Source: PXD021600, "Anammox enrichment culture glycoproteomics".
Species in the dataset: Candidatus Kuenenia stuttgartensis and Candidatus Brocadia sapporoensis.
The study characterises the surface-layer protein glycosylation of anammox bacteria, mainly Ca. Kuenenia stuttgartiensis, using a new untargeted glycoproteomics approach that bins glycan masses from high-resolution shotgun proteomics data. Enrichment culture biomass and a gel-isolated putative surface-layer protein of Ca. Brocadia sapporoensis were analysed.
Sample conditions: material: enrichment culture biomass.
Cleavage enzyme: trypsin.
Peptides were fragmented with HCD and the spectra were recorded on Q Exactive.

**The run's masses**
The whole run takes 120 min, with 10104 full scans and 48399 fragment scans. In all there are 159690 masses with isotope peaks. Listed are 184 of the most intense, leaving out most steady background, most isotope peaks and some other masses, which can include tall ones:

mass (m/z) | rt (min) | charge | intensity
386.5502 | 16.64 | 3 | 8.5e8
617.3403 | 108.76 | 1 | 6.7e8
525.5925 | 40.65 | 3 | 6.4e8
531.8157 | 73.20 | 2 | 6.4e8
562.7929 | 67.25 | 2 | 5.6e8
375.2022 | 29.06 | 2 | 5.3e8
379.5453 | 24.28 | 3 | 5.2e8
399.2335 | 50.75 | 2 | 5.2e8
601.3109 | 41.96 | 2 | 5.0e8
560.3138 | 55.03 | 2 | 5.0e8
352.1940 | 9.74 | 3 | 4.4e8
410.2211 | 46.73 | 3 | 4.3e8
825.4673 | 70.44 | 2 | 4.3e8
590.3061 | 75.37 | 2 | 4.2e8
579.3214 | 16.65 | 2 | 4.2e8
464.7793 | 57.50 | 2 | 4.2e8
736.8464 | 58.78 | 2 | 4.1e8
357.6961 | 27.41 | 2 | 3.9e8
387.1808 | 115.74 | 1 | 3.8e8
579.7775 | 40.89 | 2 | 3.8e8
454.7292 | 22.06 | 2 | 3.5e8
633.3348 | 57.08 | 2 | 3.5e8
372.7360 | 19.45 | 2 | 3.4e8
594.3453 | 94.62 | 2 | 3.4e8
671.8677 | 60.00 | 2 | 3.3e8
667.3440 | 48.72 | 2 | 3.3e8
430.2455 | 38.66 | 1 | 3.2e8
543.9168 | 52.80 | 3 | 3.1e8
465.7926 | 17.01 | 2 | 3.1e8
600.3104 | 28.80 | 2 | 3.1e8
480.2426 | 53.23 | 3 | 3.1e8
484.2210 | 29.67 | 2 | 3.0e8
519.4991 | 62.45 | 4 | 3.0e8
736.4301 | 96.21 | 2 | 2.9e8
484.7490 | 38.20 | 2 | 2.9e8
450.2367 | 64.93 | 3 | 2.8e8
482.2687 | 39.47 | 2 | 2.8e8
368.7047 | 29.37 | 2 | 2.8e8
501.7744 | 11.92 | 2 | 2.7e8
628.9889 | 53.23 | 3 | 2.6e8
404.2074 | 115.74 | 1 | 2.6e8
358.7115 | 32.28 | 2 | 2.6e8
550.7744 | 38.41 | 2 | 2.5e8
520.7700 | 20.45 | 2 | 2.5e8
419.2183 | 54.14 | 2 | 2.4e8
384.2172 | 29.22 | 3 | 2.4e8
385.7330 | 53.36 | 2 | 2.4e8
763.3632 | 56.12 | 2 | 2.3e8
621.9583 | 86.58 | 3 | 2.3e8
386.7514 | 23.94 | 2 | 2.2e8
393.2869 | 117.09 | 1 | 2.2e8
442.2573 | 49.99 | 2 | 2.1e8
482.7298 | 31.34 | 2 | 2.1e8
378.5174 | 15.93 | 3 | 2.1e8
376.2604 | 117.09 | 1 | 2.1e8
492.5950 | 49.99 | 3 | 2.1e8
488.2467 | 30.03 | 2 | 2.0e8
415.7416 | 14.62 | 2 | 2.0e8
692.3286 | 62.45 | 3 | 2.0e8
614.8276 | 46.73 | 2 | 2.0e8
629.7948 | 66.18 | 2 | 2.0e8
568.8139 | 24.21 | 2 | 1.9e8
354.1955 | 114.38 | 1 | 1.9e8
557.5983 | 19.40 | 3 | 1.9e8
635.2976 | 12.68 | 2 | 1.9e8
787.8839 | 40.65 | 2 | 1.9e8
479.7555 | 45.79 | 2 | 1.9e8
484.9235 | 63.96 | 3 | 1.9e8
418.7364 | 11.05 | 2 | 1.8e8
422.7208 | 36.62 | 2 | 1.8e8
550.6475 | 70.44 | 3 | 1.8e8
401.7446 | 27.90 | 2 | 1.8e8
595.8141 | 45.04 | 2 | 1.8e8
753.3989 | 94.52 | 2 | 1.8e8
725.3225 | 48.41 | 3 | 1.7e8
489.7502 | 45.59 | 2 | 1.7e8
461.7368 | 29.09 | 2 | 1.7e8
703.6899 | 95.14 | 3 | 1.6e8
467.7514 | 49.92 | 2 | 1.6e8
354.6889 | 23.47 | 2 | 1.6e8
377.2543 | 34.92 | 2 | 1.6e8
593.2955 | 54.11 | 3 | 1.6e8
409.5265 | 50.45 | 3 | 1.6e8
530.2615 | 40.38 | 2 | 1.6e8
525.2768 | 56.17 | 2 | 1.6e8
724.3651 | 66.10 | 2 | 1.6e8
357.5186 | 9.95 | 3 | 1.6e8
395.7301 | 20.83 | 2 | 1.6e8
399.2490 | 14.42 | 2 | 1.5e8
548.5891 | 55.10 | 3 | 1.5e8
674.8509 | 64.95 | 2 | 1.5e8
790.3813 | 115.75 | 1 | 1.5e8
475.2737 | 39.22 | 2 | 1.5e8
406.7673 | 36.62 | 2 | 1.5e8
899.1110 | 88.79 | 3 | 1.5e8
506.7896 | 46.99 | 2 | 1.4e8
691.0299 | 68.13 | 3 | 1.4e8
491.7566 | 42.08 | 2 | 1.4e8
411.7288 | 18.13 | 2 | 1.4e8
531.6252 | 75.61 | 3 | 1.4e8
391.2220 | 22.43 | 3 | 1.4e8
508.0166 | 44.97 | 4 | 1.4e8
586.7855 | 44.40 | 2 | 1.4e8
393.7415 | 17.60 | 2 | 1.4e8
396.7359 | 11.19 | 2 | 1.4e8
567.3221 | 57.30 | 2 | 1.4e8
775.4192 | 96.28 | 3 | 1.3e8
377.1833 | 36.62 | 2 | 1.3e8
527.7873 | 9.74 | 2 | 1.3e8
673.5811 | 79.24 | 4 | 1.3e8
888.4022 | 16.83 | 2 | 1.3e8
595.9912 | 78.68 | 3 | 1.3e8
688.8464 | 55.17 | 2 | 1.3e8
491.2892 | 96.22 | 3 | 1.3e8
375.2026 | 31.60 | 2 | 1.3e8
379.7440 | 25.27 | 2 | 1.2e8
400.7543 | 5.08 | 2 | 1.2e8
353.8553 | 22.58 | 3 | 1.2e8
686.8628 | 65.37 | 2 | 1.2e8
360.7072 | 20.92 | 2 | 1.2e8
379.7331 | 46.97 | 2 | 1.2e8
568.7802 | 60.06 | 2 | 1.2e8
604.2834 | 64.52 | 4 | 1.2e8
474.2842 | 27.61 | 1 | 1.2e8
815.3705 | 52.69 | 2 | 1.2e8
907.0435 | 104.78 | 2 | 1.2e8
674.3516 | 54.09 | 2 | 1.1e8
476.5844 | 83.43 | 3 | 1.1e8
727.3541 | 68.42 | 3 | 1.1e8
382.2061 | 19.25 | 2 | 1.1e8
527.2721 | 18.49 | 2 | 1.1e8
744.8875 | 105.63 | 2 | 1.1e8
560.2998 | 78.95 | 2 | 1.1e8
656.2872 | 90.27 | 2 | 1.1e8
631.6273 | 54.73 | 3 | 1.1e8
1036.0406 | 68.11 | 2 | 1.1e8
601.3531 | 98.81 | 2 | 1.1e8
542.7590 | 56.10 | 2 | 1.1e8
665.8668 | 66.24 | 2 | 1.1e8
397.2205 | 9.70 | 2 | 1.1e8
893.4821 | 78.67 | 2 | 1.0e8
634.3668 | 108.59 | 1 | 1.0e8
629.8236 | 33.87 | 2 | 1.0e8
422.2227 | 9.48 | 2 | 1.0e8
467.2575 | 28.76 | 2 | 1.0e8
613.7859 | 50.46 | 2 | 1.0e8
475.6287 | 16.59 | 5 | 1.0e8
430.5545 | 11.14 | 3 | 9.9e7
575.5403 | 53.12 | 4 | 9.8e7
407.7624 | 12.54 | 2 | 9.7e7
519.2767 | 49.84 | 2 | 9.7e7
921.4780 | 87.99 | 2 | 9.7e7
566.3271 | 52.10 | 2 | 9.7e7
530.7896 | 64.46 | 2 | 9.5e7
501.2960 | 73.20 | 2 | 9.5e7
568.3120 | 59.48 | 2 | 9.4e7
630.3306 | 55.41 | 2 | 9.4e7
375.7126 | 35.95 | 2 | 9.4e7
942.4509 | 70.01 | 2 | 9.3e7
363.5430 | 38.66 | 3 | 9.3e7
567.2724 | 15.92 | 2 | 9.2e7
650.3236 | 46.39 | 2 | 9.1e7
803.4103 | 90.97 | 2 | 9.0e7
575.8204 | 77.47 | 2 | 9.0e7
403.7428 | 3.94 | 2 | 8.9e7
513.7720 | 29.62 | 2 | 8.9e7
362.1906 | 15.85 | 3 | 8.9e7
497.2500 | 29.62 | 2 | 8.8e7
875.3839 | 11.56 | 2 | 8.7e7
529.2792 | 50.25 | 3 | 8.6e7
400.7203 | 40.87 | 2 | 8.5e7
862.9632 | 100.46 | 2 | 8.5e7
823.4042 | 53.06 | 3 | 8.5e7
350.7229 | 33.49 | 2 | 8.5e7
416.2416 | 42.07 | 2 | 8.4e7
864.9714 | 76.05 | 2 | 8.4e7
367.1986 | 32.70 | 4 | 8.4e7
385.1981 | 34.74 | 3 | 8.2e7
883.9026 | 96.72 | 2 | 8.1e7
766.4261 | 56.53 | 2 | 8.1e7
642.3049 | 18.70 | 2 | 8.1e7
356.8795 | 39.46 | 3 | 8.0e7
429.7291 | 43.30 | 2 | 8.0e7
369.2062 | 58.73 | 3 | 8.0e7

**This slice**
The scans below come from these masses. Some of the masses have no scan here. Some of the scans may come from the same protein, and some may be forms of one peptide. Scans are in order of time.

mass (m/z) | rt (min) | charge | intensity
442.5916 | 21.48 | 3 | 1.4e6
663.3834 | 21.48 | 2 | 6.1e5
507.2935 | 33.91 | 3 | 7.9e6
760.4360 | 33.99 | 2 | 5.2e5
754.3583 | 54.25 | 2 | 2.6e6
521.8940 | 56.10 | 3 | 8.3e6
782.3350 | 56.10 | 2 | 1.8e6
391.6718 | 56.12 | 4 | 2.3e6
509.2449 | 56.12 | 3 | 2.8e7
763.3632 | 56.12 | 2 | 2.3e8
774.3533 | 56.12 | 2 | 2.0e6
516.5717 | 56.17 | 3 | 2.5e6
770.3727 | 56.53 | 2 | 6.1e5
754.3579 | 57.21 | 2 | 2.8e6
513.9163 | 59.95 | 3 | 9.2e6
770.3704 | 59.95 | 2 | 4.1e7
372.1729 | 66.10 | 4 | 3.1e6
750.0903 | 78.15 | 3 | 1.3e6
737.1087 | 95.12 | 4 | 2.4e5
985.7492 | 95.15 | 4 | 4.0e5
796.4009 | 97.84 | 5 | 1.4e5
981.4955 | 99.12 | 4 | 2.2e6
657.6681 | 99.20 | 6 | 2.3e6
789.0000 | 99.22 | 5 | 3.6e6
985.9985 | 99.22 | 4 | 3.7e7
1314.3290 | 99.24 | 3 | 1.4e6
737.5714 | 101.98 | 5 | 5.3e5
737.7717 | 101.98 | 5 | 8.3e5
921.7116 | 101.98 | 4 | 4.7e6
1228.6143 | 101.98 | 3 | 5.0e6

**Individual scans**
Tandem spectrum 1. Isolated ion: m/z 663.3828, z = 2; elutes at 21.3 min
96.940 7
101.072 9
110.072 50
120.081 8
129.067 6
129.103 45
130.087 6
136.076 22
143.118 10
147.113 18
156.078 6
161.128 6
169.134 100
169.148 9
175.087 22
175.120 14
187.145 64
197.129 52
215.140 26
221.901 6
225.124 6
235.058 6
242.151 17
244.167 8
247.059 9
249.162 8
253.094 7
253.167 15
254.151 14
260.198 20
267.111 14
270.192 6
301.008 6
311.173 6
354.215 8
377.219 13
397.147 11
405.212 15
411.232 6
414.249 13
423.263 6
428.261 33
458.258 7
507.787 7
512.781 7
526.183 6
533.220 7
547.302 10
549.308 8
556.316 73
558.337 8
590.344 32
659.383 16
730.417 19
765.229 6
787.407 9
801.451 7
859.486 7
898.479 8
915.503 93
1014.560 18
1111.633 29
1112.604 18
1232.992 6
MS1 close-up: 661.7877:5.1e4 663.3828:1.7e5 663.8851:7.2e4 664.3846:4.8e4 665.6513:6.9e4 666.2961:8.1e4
Assignments: y1 (147.113); y2 (244.167); y5 (558.337); y6 (659.383); y7 (730.417); y8 (801.451); y10 (915.503); y10^2 (458.258); y11 (1014.560); y11^2 (507.787); y12 (1111.633); y12^2 (556.316); b2 (215.140); y1-18 (129.103); y1-17 (130.087); y10-17 (898.479); y12-18^2 (547.302); b2-18 (197.129); a2 (187.145); internal GA-28 (101.072); internal GA (129.067); internal PVG (254.151); internal PVGG (311.173)
Candidate: TIPVGGAATGTRPK (prob. 99%)

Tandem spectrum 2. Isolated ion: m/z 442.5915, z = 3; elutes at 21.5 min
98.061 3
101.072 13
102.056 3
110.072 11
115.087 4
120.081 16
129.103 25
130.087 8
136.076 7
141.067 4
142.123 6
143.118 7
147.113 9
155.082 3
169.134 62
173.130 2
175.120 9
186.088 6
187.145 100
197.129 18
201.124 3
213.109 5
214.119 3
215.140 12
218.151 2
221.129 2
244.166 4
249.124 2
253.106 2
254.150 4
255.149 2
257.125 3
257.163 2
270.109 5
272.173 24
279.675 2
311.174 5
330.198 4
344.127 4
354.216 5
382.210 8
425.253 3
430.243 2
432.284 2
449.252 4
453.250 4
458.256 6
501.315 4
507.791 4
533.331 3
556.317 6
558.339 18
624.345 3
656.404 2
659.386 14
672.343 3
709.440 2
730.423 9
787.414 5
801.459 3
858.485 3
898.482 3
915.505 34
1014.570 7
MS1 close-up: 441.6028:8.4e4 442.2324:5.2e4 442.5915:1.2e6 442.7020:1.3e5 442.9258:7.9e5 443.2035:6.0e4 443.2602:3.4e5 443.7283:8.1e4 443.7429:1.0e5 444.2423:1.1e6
Same neutral mass as scan 1, at another charge and at about the same time. Recurring here: that scan's y6, y7, y8, y10, y10^2, y11, y11^2 and y12^2.
Assignments: y1 (147.113); y2 (244.166); y4 (501.315); y5 (558.339); y5^2 (279.675); y6 (659.386); y6^2 (330.198); y7 (730.423); y8 (801.459); y9 (858.485); y10 (915.505); y10^2 (458.256); y11 (1014.570); y11^2 (507.791); y12^2 (556.317); b2 (215.140); y1-18 (129.103); y1-17 (130.087); y10-17 (898.482); y10-18^2 (449.252); b2-18 (197.129); a2 (187.145); internal GGA (186.088); internal VGG (214.119); internal PVG (254.150); internal GGAA (257.125); internal PVGG (311.174); internal PVGGA (382.210); internal PVGGAA (453.250)
Candidate: TIPVGGAATGTRPK (prob. 99%)

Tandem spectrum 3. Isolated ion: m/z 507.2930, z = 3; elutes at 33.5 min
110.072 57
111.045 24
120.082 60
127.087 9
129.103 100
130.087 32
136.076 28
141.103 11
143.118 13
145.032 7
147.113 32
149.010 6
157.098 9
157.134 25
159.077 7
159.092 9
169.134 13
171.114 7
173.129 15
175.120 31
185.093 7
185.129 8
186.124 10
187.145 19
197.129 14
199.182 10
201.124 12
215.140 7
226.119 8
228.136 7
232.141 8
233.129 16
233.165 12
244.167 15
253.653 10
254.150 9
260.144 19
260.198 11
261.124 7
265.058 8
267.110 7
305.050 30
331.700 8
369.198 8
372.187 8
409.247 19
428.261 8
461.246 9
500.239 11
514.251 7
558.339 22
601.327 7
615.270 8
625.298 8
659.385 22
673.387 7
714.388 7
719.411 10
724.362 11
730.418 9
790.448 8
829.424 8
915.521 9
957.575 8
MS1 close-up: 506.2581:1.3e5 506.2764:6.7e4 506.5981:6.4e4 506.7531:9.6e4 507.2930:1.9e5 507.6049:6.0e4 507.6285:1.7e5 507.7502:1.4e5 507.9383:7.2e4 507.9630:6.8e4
Relative to scan 2, the neutral mass is about 194.10 Da heavier. Recurring here: scan 2's y1, y2, y5, y6 and y7. Shifted by that mass: scan 2's b2 to 409.247 (b4 here).
Assignments: y1 (147.113); y2 (244.167); y5 (558.339); y6 (659.385); y7 (730.418); b4 (409.247); b8 (719.411); b9 (790.448); y1-18 (129.103); y1-17 (130.087)
Candidate: PPTIPVGGAATGTRPK (prob. 90%)

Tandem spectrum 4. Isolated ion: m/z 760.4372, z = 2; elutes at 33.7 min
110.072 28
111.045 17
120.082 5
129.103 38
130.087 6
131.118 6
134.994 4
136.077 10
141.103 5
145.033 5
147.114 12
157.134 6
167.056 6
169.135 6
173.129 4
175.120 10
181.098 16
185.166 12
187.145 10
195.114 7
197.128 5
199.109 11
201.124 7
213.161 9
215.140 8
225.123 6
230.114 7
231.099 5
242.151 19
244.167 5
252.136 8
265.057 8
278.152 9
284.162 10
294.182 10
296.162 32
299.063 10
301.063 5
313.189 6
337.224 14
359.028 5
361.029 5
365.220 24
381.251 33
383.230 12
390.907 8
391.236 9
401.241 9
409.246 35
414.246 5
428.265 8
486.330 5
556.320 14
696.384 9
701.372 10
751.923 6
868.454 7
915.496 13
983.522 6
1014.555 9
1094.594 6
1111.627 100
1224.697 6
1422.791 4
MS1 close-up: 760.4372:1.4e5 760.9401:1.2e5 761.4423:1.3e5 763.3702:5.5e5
The same neutral mass as scan 3, at another charge and at about the same time. The peaks in common include that scan's b4, y1 and y2.
Assignments: y1 (147.114); y2 (244.167); y10 (915.496); y12 (1111.627); y12^2 (556.320); y13 (1224.697); b2 (195.114); b3 (296.162); b4 (409.246); y1-18 (129.103); y1-17 (130.087); y12-17 (1094.594); b3-18 (278.152); b4-18 (391.236); a4 (381.251); prec-17^2 (751.923); internal ATG (230.114)
Candidate: PPTIPVGGAATGTRPK (prob. 99%)

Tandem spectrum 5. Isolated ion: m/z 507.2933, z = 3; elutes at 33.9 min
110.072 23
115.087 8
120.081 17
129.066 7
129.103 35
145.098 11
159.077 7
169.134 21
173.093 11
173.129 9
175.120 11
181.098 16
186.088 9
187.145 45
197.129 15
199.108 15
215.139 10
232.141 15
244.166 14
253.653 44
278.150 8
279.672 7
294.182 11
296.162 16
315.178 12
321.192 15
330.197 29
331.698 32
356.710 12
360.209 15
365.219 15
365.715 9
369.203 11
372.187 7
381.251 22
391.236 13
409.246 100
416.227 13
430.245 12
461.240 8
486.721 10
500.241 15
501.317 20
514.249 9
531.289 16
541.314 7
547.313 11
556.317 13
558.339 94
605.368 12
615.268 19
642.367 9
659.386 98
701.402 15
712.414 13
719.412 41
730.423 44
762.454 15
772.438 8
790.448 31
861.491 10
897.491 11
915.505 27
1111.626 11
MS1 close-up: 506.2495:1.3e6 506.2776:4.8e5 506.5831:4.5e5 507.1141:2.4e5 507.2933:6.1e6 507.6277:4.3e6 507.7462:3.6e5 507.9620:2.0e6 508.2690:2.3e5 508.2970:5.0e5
Same precursor as scan 3 and at about the same time. Shared peaks include that scan's b4, b8, b9, y2, y5, y6 and y7.
Assignments: y2 (244.166); y4 (501.317); y5 (558.339); y5^2 (279.672); y6 (659.386); y6^2 (330.197); y7 (730.423); y7^2 (365.715); y10 (915.505); y12 (1111.626); y12^2 (556.317); b3 (296.162); b4 (409.246); b6 (605.368); b8 (719.412); b9 (790.448); b10 (861.491); y1-18 (129.103); y5-17 (541.314); y6-18^2 (321.192); y7-18 (712.414); y7-18^2 (356.710); y10-18 (897.491); y12-18^2 (547.313); b3-18 (278.150); b4-18 (391.236); b8-18 (701.402); b9-18 (772.438); a4 (381.251); a9 (762.454); internal GA (129.066); internal AT-28 (145.098); internal TG (159.077); internal PV-28 (169.134); internal AT (173.093); internal PT-18 (181.098); internal GGA (186.088); internal TI-28 (187.145); internal PV (197.129); internal PT (199.108); internal TI (215.139); internal GTR (315.178); internal TGTR (416.227)
Candidate: PPTIPVGGAATGTRPK (prob. 98%)

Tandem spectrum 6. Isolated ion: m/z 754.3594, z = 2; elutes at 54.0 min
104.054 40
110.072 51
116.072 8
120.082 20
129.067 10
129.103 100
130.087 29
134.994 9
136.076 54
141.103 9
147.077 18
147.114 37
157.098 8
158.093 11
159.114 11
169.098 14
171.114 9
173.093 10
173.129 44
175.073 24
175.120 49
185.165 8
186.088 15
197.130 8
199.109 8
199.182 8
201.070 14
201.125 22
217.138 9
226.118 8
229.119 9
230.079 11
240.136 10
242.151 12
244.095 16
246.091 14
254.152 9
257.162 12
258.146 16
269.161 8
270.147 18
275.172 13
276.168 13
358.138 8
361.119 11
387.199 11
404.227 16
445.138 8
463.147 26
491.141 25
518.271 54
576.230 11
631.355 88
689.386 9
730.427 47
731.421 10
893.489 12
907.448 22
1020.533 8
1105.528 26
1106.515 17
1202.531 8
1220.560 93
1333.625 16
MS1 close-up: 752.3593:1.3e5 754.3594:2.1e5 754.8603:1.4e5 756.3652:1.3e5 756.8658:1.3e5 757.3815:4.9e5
Assignments: y1 (175.120); y2 (276.168); y3 (404.227); y4 (518.271); y5 (631.355); y6 (730.427); y7 (893.489); y9 (1105.528); y10 (1220.560); b2 (175.073); y1-17 (158.093); y3-17 (387.199); b3-18 (270.147); a2 (147.077); internal SI-28 (173.129); internal SI (201.125); internal ID (229.119); internal DD[-18.0106]DY (491.141); imm(Y) (136.076)
Candidate: SSIDD[-18.0106]DYVLNQTR (prob. 45%) / SSIDDD[-18.0106]YVLNQTR (prob. 45%) / anything else (prob. 10%)
Same sequence; the site is what is uncertain.

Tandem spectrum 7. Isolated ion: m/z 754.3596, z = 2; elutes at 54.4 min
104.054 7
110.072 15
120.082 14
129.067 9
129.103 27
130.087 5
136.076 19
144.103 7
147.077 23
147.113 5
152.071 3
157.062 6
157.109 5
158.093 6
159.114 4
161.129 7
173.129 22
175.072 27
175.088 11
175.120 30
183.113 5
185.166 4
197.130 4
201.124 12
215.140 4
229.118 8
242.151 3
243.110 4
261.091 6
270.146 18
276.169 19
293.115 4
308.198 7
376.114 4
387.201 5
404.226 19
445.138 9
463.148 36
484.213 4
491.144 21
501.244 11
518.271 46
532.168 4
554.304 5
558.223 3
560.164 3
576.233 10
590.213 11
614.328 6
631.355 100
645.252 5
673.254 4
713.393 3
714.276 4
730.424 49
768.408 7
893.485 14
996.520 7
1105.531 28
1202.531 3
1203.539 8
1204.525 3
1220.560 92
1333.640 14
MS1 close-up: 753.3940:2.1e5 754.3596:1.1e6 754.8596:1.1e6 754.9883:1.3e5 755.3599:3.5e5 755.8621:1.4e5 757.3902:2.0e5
Assignments: y1 (175.120); y2 (276.169); y3 (404.226); y4 (518.271); y5 (631.355); y6 (730.424); y7 (893.485); y9 (1105.531); y10 (1220.560); y11 (1333.640); b2 (175.072); y1-18 (157.109); y1-17 (158.093); y3-17 (387.201); y4-17 (501.244); y5-17 (614.328); y6-17 (713.393); y10-17 (1203.539); b2-18 (157.062); b3-18 (270.146); a2 (147.077); internal SI-28 (173.129); internal SI-18 (183.113); internal SI (201.124); internal ID (229.118); internal NQ (243.110); internal D[-18.0106]DY (376.114); internal DD[-18.0106]DY (491.144); imm(Y) (136.076)
Candidate: SSIDD[-18.0106]DYVLNQTR (prob. 45%) / SSIDDD[-18.0106]YVLNQTR (prob. 45%)
Same sequence; the site is what is uncertain.

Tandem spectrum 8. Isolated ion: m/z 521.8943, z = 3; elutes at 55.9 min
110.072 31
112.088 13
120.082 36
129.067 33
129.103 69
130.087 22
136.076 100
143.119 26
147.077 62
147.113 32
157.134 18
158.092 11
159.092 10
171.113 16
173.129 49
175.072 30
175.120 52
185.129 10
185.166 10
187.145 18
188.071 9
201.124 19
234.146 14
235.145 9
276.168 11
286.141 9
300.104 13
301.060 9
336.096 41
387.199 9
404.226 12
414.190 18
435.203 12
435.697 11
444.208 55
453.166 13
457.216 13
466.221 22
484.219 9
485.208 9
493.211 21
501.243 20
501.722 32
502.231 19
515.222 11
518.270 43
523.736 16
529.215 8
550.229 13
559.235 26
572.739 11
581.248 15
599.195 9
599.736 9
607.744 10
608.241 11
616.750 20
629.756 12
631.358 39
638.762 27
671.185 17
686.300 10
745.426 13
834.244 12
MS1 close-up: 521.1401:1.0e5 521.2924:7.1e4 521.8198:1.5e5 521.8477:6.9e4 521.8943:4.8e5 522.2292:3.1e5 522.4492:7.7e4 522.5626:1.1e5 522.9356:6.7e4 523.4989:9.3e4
Assignments: y1 (175.120); y2 (276.168); y3 (404.226); y4 (518.270); y5 (631.358); y8^2 (523.736); y9^2 (581.248); y10^2 (638.762); b2 (175.072); b6 (671.185); b7 (834.244); y1-17 (158.092); y3-17 (387.199); y4-17 (501.243); y8-17^2 (515.222); y9-17^2 (572.739); y10-18^2 (629.756); y11-18^2 (686.300); a2 (147.077); imm(R-17) (112.088); imm(Y) (136.076)
Candidate: SSIDDDYVLNQTR plus a calcium ion in place of two protons (+37.947 Da), site not determined (prob. 90%)

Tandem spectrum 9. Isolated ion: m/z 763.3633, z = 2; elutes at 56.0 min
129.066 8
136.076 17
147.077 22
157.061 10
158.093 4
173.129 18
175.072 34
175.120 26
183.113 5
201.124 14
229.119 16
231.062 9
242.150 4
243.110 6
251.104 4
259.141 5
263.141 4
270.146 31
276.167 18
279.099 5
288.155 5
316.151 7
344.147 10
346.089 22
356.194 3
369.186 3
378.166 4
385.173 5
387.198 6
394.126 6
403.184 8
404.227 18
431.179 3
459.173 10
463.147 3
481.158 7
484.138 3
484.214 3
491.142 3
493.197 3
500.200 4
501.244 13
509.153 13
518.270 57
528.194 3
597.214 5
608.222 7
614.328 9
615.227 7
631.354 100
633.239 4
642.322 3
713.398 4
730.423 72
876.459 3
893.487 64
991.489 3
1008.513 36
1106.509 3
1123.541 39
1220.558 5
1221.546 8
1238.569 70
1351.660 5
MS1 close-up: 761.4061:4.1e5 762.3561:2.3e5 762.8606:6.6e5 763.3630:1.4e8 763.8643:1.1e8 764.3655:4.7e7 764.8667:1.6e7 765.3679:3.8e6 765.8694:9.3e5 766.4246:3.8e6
Against scan 8, this peptide measures about 37.95 Da lighter. The peaks in common include that scan's b2, y1, y2, y3, y4 and y5. Moved by the same mass: that scan's b6 to 633.239.
Assignments: y1 (175.120); y2 (276.167); y3 (404.227); y4 (518.270); y5 (631.354); y6 (730.423); y7 (893.487); y8 (1008.513); y9 (1123.541); y10 (1238.569); y11 (1351.660); b2 (175.072); b3 (288.155); b4 (403.184); b6 (633.239); y1-17 (158.093); y2-17 (259.141); y3-17 (387.198); y4-17 (501.244); y5-17 (614.328); y6-17 (713.398); y7-17 (876.459); y8-17 (991.489); y9-17 (1106.509); y10-18 (1220.558); y10-17 (1221.546); b2-18 (157.061); b3-18 (270.146); b4-18 (385.173); b5-18 (500.200); b6-18 (615.227); a2 (147.077); internal SI-28 (173.129); internal SI-18 (183.113); internal SI (201.124); internal ID (229.119); internal DD (231.062); internal NQ (243.110); internal DY-28 (251.104); internal YV (263.141); internal DY (279.099); internal SID (316.151); internal IDD (344.147); internal DDD (346.089); internal LNQ (356.194); internal DYV (378.166); internal DDY (394.126); internal SIDD (431.179); internal IDDD (459.173); internal DDYV (493.197); internal DDDY (509.153); imm(Y) (136.076)
Candidate: SSIDDDYVLNQTR (prob. 99%)

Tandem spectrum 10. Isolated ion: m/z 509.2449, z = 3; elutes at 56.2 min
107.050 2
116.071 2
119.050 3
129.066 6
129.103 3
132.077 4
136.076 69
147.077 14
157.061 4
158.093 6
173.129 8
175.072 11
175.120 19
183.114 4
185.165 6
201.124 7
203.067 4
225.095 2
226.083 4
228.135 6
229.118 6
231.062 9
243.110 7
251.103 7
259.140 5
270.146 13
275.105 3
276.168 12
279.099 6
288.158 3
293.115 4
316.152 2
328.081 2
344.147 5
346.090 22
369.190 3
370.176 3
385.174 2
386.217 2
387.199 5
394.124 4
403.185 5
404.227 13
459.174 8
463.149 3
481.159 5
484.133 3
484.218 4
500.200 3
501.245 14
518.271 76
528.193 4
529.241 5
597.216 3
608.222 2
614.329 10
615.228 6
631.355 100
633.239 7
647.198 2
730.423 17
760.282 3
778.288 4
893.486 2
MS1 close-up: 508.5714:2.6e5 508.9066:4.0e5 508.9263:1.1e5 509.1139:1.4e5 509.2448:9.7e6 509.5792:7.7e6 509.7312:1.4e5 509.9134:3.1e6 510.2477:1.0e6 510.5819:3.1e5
The same neutral mass as scan 9, in a different charge state and at about the same time. The peaks in common include that scan's b6, y1, y2, y3, y4, y5, y6 and y7.
Assignments: y1 (175.120); y2 (276.168); y3 (404.227); y4 (518.271); y5 (631.355); y6 (730.423); y7 (893.486); b2 (175.072); b3 (288.158); b4 (403.185); b6 (633.239); y1-17 (158.093); y2-17 (259.140); y3-18 (386.217); y3-17 (387.199); y4-17 (501.245); y5-17 (614.329); b2-18 (157.061); b3-18 (270.146); b4-18 (385.174); b5-18 (500.200); b6-18 (615.228); b7-18 (778.288); a2 (147.077); internal SI-28 (173.129); internal SI-18 (183.114); internal SI (201.124); internal DD-28 (203.067); internal LN (228.135); internal ID (229.118); internal DD (231.062); internal NQ (243.110); internal DY-28 (251.103); internal DY (279.099); internal SID (316.152); internal IDD (344.147); internal DDD (346.090); internal DDY (394.124); internal IDDD (459.174); imm(Y) (136.076)
Candidate: SSIDDDYVLNQTR (prob. 99%)

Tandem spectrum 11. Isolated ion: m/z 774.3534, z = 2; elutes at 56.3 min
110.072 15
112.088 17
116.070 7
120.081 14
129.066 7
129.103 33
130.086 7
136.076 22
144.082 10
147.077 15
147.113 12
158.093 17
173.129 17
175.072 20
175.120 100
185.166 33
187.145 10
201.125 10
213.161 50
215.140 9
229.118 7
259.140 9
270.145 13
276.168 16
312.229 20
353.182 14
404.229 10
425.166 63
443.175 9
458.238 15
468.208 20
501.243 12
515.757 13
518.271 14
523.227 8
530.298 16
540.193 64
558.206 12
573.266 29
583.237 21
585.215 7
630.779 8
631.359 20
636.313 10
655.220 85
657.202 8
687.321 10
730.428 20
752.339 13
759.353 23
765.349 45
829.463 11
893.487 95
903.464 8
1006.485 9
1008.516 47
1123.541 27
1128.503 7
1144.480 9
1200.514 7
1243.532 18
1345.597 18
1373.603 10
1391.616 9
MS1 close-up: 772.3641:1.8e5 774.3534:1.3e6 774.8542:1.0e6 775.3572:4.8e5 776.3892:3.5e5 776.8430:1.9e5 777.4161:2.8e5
Compared with scan 10, this peptide measures about 21.98 Da heavier. Recurring here: that scan's b2, y1, y2, y3, y4, y5, y6 and y7. Shifted by that mass: scan 10's b4 to 425.166, b6 to 655.220.
Assignments: y1 (175.120); y2 (276.168); y3 (404.229); y4 (518.271); y5 (631.359); y6 (730.428); y7 (893.487); y8 (1008.516); y9 (1123.541); y10^2 (630.779); y11^2 (687.321); b2 (175.072); b4 (425.166); b5 (540.193); b6 (655.220); b10 (1144.480); y1-17 (158.093); y2-17 (259.140); y4-17 (501.243); y10-17 (1243.532); b3-18 (270.145); a2 (147.077); prec-18^2 (765.349); internal SI-28 (173.129); internal VL-28 (185.166); internal SI (201.125); internal VL (213.161); imm(R-17) (112.088); imm(Y) (136.076)
Candidate: SSIDDDYVLNQTR with a sodium ion in place of a proton (+21.982 Da); the site is not settled (prob. 90%)

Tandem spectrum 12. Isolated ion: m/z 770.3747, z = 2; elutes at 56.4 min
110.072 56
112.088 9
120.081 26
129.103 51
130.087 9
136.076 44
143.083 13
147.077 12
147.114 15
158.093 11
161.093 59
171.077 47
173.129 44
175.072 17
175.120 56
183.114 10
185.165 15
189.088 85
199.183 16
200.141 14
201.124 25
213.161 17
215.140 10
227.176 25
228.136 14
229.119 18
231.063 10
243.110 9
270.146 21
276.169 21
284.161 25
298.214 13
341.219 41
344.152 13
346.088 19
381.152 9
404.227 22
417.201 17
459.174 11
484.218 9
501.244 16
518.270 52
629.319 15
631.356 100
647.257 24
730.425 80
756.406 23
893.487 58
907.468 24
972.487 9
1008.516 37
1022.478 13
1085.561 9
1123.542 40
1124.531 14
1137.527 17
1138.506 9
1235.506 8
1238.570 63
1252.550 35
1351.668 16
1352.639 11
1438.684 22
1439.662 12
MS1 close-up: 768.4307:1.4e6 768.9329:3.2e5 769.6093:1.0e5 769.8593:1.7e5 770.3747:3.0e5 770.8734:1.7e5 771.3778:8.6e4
Assignments: none made
Candidate: unknown

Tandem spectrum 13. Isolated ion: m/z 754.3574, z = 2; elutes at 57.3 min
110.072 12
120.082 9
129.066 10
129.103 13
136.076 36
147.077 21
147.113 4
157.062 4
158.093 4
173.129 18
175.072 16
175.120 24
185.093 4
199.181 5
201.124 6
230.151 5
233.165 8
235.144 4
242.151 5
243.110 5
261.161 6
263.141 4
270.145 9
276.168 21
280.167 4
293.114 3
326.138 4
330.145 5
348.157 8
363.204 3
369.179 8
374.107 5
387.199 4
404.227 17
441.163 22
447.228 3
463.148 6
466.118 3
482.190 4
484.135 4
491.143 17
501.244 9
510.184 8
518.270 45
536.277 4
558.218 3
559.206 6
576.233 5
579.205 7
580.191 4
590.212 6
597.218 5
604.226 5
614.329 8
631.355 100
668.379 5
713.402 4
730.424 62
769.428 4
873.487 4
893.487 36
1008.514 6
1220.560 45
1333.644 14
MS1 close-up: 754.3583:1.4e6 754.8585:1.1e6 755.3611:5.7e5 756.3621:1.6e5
Assignments: y1 (175.120); y2 (276.168); y3 (404.227); y4 (518.270); y5 (631.355); y6 (730.424); y7 (893.487); y8 (1008.514); y10 (1220.560); y11 (1333.644); b2 (175.072); y1-17 (158.093); y3-17 (387.199); y4-17 (501.244); y5-17 (614.329); y6-17 (713.402); b2-18 (157.062); b3-18 (270.145); b5-18 (482.190); b6-18 (597.218); a2 (147.077); internal SI-28 (173.129); internal SI (201.124); internal YV-28 (235.144); internal NQ (243.110); internal YV (263.141); internal ID[-18.0106]D (326.138); internal ID[-18.0106]DD (441.163); internal D[-18.0106]DDY (491.143); imm(Y) (136.076)
Candidate: SSID[-18.0106]DDYVLNQTR (prob. 45%) / SSIDD[-18.0106]DYVLNQTR (prob. 45%)
Same sequence; the site is what is uncertain.

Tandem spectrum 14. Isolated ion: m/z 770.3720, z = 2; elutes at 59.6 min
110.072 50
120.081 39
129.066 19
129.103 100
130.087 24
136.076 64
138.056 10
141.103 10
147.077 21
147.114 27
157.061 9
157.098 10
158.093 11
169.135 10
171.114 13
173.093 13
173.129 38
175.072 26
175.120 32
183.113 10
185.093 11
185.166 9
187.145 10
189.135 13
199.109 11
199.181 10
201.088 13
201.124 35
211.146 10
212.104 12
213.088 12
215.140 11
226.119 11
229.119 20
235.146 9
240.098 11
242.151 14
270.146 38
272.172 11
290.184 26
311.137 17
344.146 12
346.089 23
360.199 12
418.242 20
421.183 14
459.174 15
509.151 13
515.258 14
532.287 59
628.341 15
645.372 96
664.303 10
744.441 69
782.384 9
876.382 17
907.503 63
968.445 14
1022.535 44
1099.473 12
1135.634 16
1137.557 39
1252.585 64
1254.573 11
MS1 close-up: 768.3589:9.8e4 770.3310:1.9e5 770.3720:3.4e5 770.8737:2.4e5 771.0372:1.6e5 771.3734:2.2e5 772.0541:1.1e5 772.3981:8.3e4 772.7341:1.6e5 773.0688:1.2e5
Against scan 10, this peptide measures about 14.02 Da heavier. Recurring here: that scan's b2. Shifted by that mass: that scan's y1 to 189.135, y2 to 290.184, y3 to 418.242, y4 to 532.287, y5 to 645.372.
Assignments: y1 (189.135); y2 (290.184); y3 (418.242); y4 (532.287); y5 (645.372); y6 (744.441); y7 (907.503); y8 (1022.535); y9 (1137.557); y10 (1252.585); b2 (175.072); y2-18 (272.172); y4-17 (515.258); y5-17 (628.341); b2-18 (157.061); b3-18 (270.146); a2 (147.077); internal SI-28 (173.129); internal SI-18 (183.113); internal SI (201.124); internal ID (229.119); internal IDD (344.146); internal DDD (346.089); internal IDDD (459.174); internal DDDY (509.151); imm(Y) (136.076)
Candidate: SSIDDDYVLNQTR[+14.0157] (prob. 85%) / anything else (prob. 15%)

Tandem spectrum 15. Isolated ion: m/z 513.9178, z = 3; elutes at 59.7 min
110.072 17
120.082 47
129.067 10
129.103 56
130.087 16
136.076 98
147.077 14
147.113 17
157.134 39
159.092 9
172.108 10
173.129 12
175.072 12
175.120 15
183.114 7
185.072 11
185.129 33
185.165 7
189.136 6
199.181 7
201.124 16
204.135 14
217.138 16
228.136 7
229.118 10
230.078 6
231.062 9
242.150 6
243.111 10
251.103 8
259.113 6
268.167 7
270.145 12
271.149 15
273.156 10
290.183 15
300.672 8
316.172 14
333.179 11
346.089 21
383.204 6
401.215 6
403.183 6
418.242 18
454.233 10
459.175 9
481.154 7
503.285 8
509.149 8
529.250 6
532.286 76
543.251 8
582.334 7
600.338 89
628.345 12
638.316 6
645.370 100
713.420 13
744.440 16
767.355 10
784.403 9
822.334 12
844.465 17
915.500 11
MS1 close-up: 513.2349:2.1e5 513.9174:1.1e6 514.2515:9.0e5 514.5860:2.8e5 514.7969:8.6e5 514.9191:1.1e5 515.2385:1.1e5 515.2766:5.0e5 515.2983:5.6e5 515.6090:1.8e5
The same neutral mass as scan 14, in a different charge state and at about the same time. Shared peaks include scan 14's b2, y1, y2, y3, y4, y5 and y6.
Assignments: y1 (189.136); y2 (290.183); y3 (418.242); y4 (532.286); y5 (645.370); y6 (744.440); b2 (175.072); b4 (403.183); y1-17 (172.108); y2-17 (273.156); y3-17 (401.215); y5-17 (628.345); b3-18 (270.145); a2 (147.077); internal DDD (346.089); internal IDDD (459.175); imm(Y) (136.076)
Candidate: SSIDDDYVLNQTR[+14.0157] (prob. 90%)

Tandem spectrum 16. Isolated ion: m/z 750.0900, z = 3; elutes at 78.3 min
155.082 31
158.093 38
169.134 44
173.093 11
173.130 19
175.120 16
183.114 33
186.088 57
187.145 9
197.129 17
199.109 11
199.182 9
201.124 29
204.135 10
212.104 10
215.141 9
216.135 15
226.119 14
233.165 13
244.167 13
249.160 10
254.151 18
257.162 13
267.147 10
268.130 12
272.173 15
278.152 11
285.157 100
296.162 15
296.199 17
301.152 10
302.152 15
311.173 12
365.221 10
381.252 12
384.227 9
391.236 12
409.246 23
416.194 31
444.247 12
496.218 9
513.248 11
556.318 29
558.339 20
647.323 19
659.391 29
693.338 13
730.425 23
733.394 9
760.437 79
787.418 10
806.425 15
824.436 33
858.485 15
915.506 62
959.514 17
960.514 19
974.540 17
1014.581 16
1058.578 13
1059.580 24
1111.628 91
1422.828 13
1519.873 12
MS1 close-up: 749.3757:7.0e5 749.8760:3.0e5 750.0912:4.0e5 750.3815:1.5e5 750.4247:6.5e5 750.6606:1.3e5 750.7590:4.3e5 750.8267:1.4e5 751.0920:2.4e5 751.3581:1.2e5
Compared with scan 4, this peptide measures about 728.39 Da heavier. The peaks in common include scan 4's y2, y10, y12 and y12^2.
Assignments: y2 (244.167); y5 (558.339); y6 (659.391); y7 (730.425); y9 (858.485); y10 (915.506); y11 (1014.581); y12 (1111.628); y12^2 (556.318); y15 (1422.828); y16 (1519.873); y16^2 (760.437); b2 (201.124); y20-17^2 (959.514); b2-18 (183.114); b3-18 (296.199); a2 (173.130); internal GGA (186.088); internal PVG (254.151); internal PPT-18 (278.152); internal VGGA (285.157); internal PPT (296.162); internal GAAT (301.152); internal PGF (302.152); internal PVGG (311.173); internal PPTI (409.246); internal PGFN (416.194); internal PGFNP (513.248)
Candidate: VTLPGFNPPTIPVGGAATGTRPK (prob. 99%)

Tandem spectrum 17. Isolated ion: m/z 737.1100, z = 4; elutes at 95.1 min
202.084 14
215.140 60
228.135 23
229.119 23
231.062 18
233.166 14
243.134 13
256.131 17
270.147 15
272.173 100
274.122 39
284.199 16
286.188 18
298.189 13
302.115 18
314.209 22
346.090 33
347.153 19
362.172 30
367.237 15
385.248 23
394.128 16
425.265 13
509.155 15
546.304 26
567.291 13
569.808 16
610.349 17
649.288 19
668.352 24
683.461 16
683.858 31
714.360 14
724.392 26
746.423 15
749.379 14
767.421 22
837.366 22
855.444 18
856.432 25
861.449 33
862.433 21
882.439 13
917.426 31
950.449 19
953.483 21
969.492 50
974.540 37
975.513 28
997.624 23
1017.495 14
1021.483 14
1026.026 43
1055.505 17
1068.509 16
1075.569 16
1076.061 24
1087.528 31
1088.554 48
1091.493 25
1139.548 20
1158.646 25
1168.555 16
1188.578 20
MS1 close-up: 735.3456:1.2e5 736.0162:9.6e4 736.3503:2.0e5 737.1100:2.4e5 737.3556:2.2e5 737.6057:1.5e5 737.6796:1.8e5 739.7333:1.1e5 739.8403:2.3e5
Assignments: y3 (425.265); y5 (668.352); y6 (767.421); y7 (882.439); y8 (953.483); y9 (1068.509); y10 (1139.548); y16^2 (969.492); y17^2 (1026.026); y18^2 (1075.569); b3-18 (270.147); y18^2 iso1 (1076.061)
Candidate: SSIDDDYVLNQTRLWADADVNEHLR (prob. 90%)
Apparently also in the isolation window: TLVAILDTVGSINR (2+, m/z 736.43): b2 (215.140); b3 (314.209); b4 (385.248); y5 (546.304); y7 (746.423); y8 (861.449)

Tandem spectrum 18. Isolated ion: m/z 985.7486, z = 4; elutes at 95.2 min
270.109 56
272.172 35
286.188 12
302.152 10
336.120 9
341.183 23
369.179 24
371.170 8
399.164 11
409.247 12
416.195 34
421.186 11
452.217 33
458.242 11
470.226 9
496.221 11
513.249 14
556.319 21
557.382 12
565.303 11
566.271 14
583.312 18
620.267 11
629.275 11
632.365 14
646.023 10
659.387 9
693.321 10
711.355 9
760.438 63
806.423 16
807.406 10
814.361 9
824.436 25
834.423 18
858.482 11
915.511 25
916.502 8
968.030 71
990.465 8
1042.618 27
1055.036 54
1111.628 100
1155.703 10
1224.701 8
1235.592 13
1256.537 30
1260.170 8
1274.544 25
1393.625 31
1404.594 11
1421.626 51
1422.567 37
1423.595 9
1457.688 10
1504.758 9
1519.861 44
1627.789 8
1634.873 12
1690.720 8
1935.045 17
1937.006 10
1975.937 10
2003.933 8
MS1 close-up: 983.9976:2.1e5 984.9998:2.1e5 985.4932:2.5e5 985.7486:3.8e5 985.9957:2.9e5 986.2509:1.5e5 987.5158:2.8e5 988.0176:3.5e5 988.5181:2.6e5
Relative to scan 16, the neutral mass is about 1691.72 Da heavier. The peaks in common include that scan's y6, y9, y10, y12, y12^2, y16 and y16^2.
Assignments: y6 (659.387); y9 (858.482); y10 (915.511); y12 (1111.628); y12^2 (556.319); y13 (1224.701); y16 (1519.861); y16^2 (760.438); y20 (1935.045); y20^2 (968.030); b4 (458.242); b5-18^2 (302.152); b28-17^2 (1504.758); internal PGD (270.109); internal PGDV (369.179); internal PPTI (409.247); internal PGFN (416.195); internal PGDVT (470.226); internal PGFNP (513.249); internal PGDVTL (583.312)
Candidate: TRAEYANGYYSFPGDVTLPGFNPPTIPVGGAATGTRPK (prob. 60%) / anything else (prob. 40%)

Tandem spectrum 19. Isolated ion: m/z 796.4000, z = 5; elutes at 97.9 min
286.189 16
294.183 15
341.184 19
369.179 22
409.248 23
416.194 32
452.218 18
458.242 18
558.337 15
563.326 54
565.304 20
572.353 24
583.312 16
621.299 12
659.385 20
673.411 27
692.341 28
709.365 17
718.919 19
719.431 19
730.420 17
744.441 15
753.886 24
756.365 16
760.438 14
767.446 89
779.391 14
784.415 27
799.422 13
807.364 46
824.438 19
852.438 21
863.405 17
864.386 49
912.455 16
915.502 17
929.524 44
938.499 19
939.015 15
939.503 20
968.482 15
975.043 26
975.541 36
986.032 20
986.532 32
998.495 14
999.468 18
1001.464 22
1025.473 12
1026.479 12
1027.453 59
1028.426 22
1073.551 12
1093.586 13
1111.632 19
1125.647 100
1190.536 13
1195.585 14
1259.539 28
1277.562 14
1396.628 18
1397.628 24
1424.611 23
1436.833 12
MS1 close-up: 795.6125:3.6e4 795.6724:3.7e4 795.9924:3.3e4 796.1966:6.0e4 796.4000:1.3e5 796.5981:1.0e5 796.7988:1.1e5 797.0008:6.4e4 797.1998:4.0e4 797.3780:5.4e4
Assignments: y5 (558.337); y6 (659.385); y7 (730.420); y10 (915.502); y12 (1111.632); y16^2 (760.438); y26^3 (852.438); b4 (458.242); b5 (621.299); b6 (692.341); b8 (863.405); b9 (1026.479); b11-17 (1259.539)
Candidate: TRAEYANGYYSFPGDVTLPGFNPPTIPVGGAATGTRPK and a potassium ion in place of a proton (+37.956 Da), position not fixed by the fragments (prob. 40%) / anything else (prob. 60%)

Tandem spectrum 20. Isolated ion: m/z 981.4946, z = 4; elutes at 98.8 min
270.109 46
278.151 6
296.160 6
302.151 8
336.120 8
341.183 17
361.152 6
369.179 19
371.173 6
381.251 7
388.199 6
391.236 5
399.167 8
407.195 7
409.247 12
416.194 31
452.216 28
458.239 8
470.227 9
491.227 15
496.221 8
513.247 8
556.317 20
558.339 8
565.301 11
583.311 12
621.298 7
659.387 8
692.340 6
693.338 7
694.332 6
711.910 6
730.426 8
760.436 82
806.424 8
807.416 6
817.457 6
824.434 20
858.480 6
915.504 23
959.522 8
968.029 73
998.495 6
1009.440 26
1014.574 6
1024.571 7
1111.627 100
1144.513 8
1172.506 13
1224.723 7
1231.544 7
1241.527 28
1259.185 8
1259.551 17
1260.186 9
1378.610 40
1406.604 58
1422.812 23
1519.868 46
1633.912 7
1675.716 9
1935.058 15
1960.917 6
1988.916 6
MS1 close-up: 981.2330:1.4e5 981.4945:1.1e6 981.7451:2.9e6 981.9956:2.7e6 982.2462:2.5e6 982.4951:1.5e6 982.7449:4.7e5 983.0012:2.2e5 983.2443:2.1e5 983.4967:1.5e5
Relative to scan 16, the neutral mass is about 1674.70 Da heavier. Recurring here: scan 16's y9, y10, y11, y12, y12^2, y15, y16 and y16^2.
Assignments: y5 (558.339); y6 (659.387); y7 (730.426); y9 (858.480); y10 (915.504); y11 (1014.574); y12 (1111.627); y12^2 (556.317); y13 (1224.723); y15 (1422.812); y15^2 (711.910); y16 (1519.868); y16^2 (760.436); y17 (1633.912); y17^2 (817.457); y20 (1935.058); y20^2 (968.029); y21^2 (1024.571); y26^2 (1259.185); b4 (458.239); b5 (621.298); b6 (692.340); b9 (1009.440); b10 (1172.506); b11 (1259.551); b12 (1406.604); b15 (1675.716); b18 (1988.916); y20-17^2 (959.522); b5-18^2 (302.151); b9-18^2 (496.221); b11-18 (1241.527); a10 (1144.513); a11 (1231.544); a12 (1378.610); a18 (1960.917); internal PGD (270.109); internal PPT-18 (278.151); internal PPT (296.160); internal PGDV (369.179); internal PPTI (409.247); internal PGFN (416.194); internal PGDVT (470.227); internal PGFNP (513.247); internal PGDVTL (583.311)
Candidate: TRAEYAN[-17.0265]GYYSFPGDVTLPGFNPPTIPVGGAATGTRPK (prob. 70%) / anything else (prob. 30%)

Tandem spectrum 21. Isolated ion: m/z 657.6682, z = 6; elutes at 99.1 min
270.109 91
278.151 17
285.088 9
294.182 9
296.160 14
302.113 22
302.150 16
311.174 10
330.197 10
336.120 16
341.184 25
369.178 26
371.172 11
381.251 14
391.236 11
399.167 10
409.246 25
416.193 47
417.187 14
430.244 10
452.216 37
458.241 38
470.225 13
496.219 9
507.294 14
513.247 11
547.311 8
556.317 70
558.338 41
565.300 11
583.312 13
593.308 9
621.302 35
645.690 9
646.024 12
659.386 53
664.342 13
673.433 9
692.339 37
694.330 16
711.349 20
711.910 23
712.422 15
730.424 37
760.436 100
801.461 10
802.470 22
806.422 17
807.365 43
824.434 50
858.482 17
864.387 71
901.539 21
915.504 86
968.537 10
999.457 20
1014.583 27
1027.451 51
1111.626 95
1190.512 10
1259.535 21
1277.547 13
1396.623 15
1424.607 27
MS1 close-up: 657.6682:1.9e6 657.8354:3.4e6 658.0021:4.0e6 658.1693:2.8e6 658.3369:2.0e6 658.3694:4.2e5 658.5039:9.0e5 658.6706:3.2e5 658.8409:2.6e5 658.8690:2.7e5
Compared with scan 16, this peptide measures about 1692.72 Da heavier. The peaks in common include scan 16's y5, y6, y7, y9, y10, y12, y12^2 and y16^2.
Assignments: y5 (558.338); y6 (659.386); y6^2 (330.197); y7 (730.424); y8 (801.461); y9 (858.482); y10 (915.504); y12 (1111.626); y12^2 (556.317); y15^2 (711.910); y16^2 (760.436); y16^3 (507.294); y20^3 (645.690); b4 (458.241); b5 (621.302); b6 (692.339); b7 (807.365); b8 (864.387); b9 (1027.451); b10 (1190.512); b11 (1277.547); b12 (1424.607); y12-18^2 (547.311); b5-18^2 (302.150); b11-18 (1259.535); a4 (430.244); a5 (593.308); a6 (664.342); a9 (999.457); a12 (1396.623); internal PGD (270.109); internal PPT-18 (278.151); internal PPT (296.160); internal PVGG (311.174); internal N[+0.9840]GY (336.120); internal PGDV (369.178); internal PPTI (409.246); internal PGFN (416.193); internal PGDVT (470.225); internal PGFNP (513.247); internal PGDVTL (583.312); y20^3 iso1 (646.024)
Candidate: TRAEYAN[+0.9840]GYYSFPGDVTLPGFNPPTIPVGGAATGTRPK (prob. 99%)

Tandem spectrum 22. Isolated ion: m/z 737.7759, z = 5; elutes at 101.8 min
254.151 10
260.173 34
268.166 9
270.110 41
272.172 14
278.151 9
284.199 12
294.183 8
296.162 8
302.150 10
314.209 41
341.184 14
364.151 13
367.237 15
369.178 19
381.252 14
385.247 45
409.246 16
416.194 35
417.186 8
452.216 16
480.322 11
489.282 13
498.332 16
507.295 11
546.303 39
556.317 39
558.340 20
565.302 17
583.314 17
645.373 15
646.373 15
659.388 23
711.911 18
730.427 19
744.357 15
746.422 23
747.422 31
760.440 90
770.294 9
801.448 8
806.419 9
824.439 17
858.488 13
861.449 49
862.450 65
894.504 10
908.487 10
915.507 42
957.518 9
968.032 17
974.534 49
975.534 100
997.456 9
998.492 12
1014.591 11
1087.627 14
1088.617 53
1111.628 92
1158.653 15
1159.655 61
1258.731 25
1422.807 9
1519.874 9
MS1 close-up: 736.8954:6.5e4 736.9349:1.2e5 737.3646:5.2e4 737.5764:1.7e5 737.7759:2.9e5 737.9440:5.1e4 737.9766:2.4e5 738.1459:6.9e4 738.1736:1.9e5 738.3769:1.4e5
Assignments: y5 (558.340); y6 (659.388); y7 (730.427); y9 (858.488); y10 (915.507); y12 (1111.628); y12^2 (556.317); y15 (1422.807); y15^2 (711.911); y16 (1519.874); y16^2 (760.440); y16^3 (507.295); y20^2 (968.032); b3 (364.151); internal PVG (254.151); internal LPG (268.166); internal PGD (270.110); internal PPT-18 (278.151); internal PPT (296.162); internal FPG (302.150); internal VTL (314.209); internal IPVG (367.237); internal PGDV (369.178); internal PPTI (409.246); internal PGFN (416.194); internal PGDVTL (583.314)
Candidate: AEYANGYYSFPGDVTLPGFNPPTIPVGGAATGTRPK with an M+2 precursor (prob. 65%) / AEYAN[+0.9840]GYYSFPGDVTLPGFNPPTIPVGGAATGTRPK with an M+1 precursor (prob. 25%)
A deamidated peptide is hard to tell from a heavier isotope of the unmodified one.

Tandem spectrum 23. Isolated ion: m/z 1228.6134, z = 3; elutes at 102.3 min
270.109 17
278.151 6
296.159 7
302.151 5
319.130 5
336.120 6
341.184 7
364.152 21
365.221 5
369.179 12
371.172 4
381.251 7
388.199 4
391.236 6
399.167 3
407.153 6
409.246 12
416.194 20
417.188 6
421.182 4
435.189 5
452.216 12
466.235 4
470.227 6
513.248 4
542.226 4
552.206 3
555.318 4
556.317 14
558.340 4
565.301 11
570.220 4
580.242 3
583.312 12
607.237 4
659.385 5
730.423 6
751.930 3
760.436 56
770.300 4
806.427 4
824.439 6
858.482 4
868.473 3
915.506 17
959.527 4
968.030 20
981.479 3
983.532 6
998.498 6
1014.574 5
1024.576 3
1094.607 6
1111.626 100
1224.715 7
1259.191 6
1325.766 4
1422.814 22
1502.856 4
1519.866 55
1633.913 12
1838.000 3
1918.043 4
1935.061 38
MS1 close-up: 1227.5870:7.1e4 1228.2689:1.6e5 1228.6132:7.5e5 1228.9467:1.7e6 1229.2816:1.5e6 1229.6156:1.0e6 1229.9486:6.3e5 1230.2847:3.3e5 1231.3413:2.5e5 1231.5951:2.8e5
Compared with scan 21, this peptide measures about 257.15 Da lighter. The peaks in common include that scan's y5, y6, y7, y9, y10, y12, y12^2 and y16^2. Shifted by that mass: scan 21's b5 to 364.152 (b3 here), b6 to 435.189 (b4 here), b8 to 607.237 (b6 here), b9 to 770.300 (b7 here).
Assignments: y5 (558.340); y6 (659.385); y7 (730.423); y9 (858.482); y10 (915.506); y11 (1014.574); y12 (1111.626); y12^2 (556.317); y13 (1224.715); y14 (1325.766); y15 (1422.814); y16 (1519.866); y16^2 (760.436); y17 (1633.913); y19 (1838.000); y20 (1935.061); y20^2 (968.030); y21^2 (1024.576); y26^2 (1259.191); b3 (364.152); b4 (435.189); b6 (607.237); b7 (770.300); y12-17 (1094.607); y16-17^2 (751.930); y20-17 (1918.043); y20-17^2 (959.527); internal PGD (270.109); internal FPG (302.151); internal N[+0.9840]GY (336.120); internal PGDV (369.179); internal PPTI (409.246); internal PGFN (416.194); internal PGDVT (470.227); internal PGFNP (513.248); internal PGDVTL (583.312)
Candidate: AEYAN[+0.9840]GYYSFPGDVTLPGFNPPTIPVGGAATGTRPK (prob. 95%)

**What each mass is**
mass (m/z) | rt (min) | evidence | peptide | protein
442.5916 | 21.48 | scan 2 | TIPVGGAATGTRPK | Putative outer membrane protein (OMP) (Q1PZX1)
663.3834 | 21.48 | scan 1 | TIPVGGAATGTRPK | Putative outer membrane protein (OMP) (Q1PZX1)
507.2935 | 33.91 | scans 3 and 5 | PPTIPVGGAATGTRPK | Putative outer membrane protein (OMP) (Q1PZX1)
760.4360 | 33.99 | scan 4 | PPTIPVGGAATGTRPK | Putative outer membrane protein (OMP) (Q1PZX1)
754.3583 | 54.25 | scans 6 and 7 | SSIDD[-18.0106]DYVLNQTR (site uncertain) | Putative outer membrane protein (OMP) (Q1PZX1)
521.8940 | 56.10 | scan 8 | SSIDDDYVLNQTR with a calcium ion in place of two protons (+37.947 Da); the site is not settled | Putative outer membrane protein (OMP) (Q1PZX1)
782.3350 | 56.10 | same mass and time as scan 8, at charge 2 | SSIDDDYVLNQTR, carrying a calcium ion in place of two protons (+37.947 Da) at an undetermined site | Putative outer membrane protein (OMP) (Q1PZX1)
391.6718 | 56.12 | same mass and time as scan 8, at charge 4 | SSIDDDYVLNQTR, carrying a calcium ion in place of two protons (+37.947 Da) at an undetermined site | Putative outer membrane protein (OMP) (Q1PZX1)
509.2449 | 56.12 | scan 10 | SSIDDDYVLNQTR | Putative outer membrane protein (OMP) (Q1PZX1)
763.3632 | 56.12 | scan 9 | SSIDDDYVLNQTR | Putative outer membrane protein (OMP) (Q1PZX1)
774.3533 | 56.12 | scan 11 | SSIDDDYVLNQTR plus a sodium ion in place of a proton (+21.982 Da), site not determined | Putative outer membrane protein (OMP) (Q1PZX1)
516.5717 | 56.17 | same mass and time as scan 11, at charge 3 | SSIDDDYVLNQTR plus a sodium ion in place of a proton (+21.982 Da), site not determined | Putative outer membrane protein (OMP) (Q1PZX1)
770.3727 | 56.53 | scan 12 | unknown | -
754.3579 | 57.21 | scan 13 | SSID[-18.0106]DDYVLNQTR (site uncertain) | Putative outer membrane protein (OMP) (Q1PZX1)
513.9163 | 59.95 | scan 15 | SSIDDDYVLNQTR[+14.0157] | Putative outer membrane protein (OMP) (Q1PZX1)
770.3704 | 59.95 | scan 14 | SSIDDDYVLNQTR[+14.0157] | Putative outer membrane protein (OMP) (Q1PZX1)
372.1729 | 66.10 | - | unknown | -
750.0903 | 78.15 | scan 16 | VTLPGFNPPTIPVGGAATGTRPK | Putative outer membrane protein (OMP) (Q1PZX1)
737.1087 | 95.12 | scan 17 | SSIDDDYVLNQTRLWADADVNEHLR | Putative outer membrane protein (OMP) (Q1PZX1)
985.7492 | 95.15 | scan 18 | TRAEYANGYYSFPGDVTLPGFNPPTIPVGGAATGTRPK (uncertain) | Putative outer membrane protein (OMP) (Q1PZX1), if the peptide is right
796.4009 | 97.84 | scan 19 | TRAEYANGYYSFPGDVTLPGFNPPTIPVGGAATGTRPK with a potassium ion in place of a proton (+37.956 Da) (unlocalised) (only a guess) | Putative outer membrane protein (OMP) (Q1PZX1), if the peptide is right
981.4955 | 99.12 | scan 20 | TRAEYAN[-17.0265]GYYSFPGDVTLPGFNPPTIPVGGAATGTRPK (uncertain) | Putative outer membrane protein (OMP) (Q1PZX1), if the peptide is right
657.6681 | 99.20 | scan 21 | TRAEYAN[+0.9840]GYYSFPGDVTLPGFNPPTIPVGGAATGTRPK | Putative outer membrane protein (OMP) (Q1PZX1)
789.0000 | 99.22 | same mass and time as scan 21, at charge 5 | TRAEYAN[+0.9840]GYYSFPGDVTLPGFNPPTIPVGGAATGTRPK | Putative outer membrane protein (OMP) (Q1PZX1)
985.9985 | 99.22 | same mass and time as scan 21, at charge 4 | TRAEYAN[+0.9840]GYYSFPGDVTLPGFNPPTIPVGGAATGTRPK | Putative outer membrane protein (OMP) (Q1PZX1)
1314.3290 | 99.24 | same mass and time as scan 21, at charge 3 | TRAEYAN[+0.9840]GYYSFPGDVTLPGFNPPTIPVGGAATGTRPK | Putative outer membrane protein (OMP) (Q1PZX1)
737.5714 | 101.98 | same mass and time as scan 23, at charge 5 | AEYAN[+0.9840]GYYSFPGDVTLPGFNPPTIPVGGAATGTRPK | Putative outer membrane protein (OMP) (Q1PZX1)
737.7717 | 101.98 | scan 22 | AEYANGYYSFPGDVTLPGFNPPTIPVGGAATGTRPK with an M+2 precursor (uncertain) | Putative outer membrane protein (OMP) (Q1PZX1)
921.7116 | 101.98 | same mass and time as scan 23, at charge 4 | AEYAN[+0.9840]GYYSFPGDVTLPGFNPPTIPVGGAATGTRPK | Putative outer membrane protein (OMP) (Q1PZX1)
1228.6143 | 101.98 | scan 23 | AEYAN[+0.9840]GYYSFPGDVTLPGFNPPTIPVGGAATGTRPK | Putative outer membrane protein (OMP) (Q1PZX1)

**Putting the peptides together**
- Scans 1, 2, 3, 4, 5, 6, 7, 8, 9, 10, 11, 13, 14, 15, 16, 17, 21, 22 and 23: 7 peptides of Putative outer membrane protein (OMP) (KSMBR1_1628, Q1PZX1, Kuenenia stuttgartiensis). These scans cover residues 125-187 of its 556 residues. Scans 18, 19 and 20 may belong here too.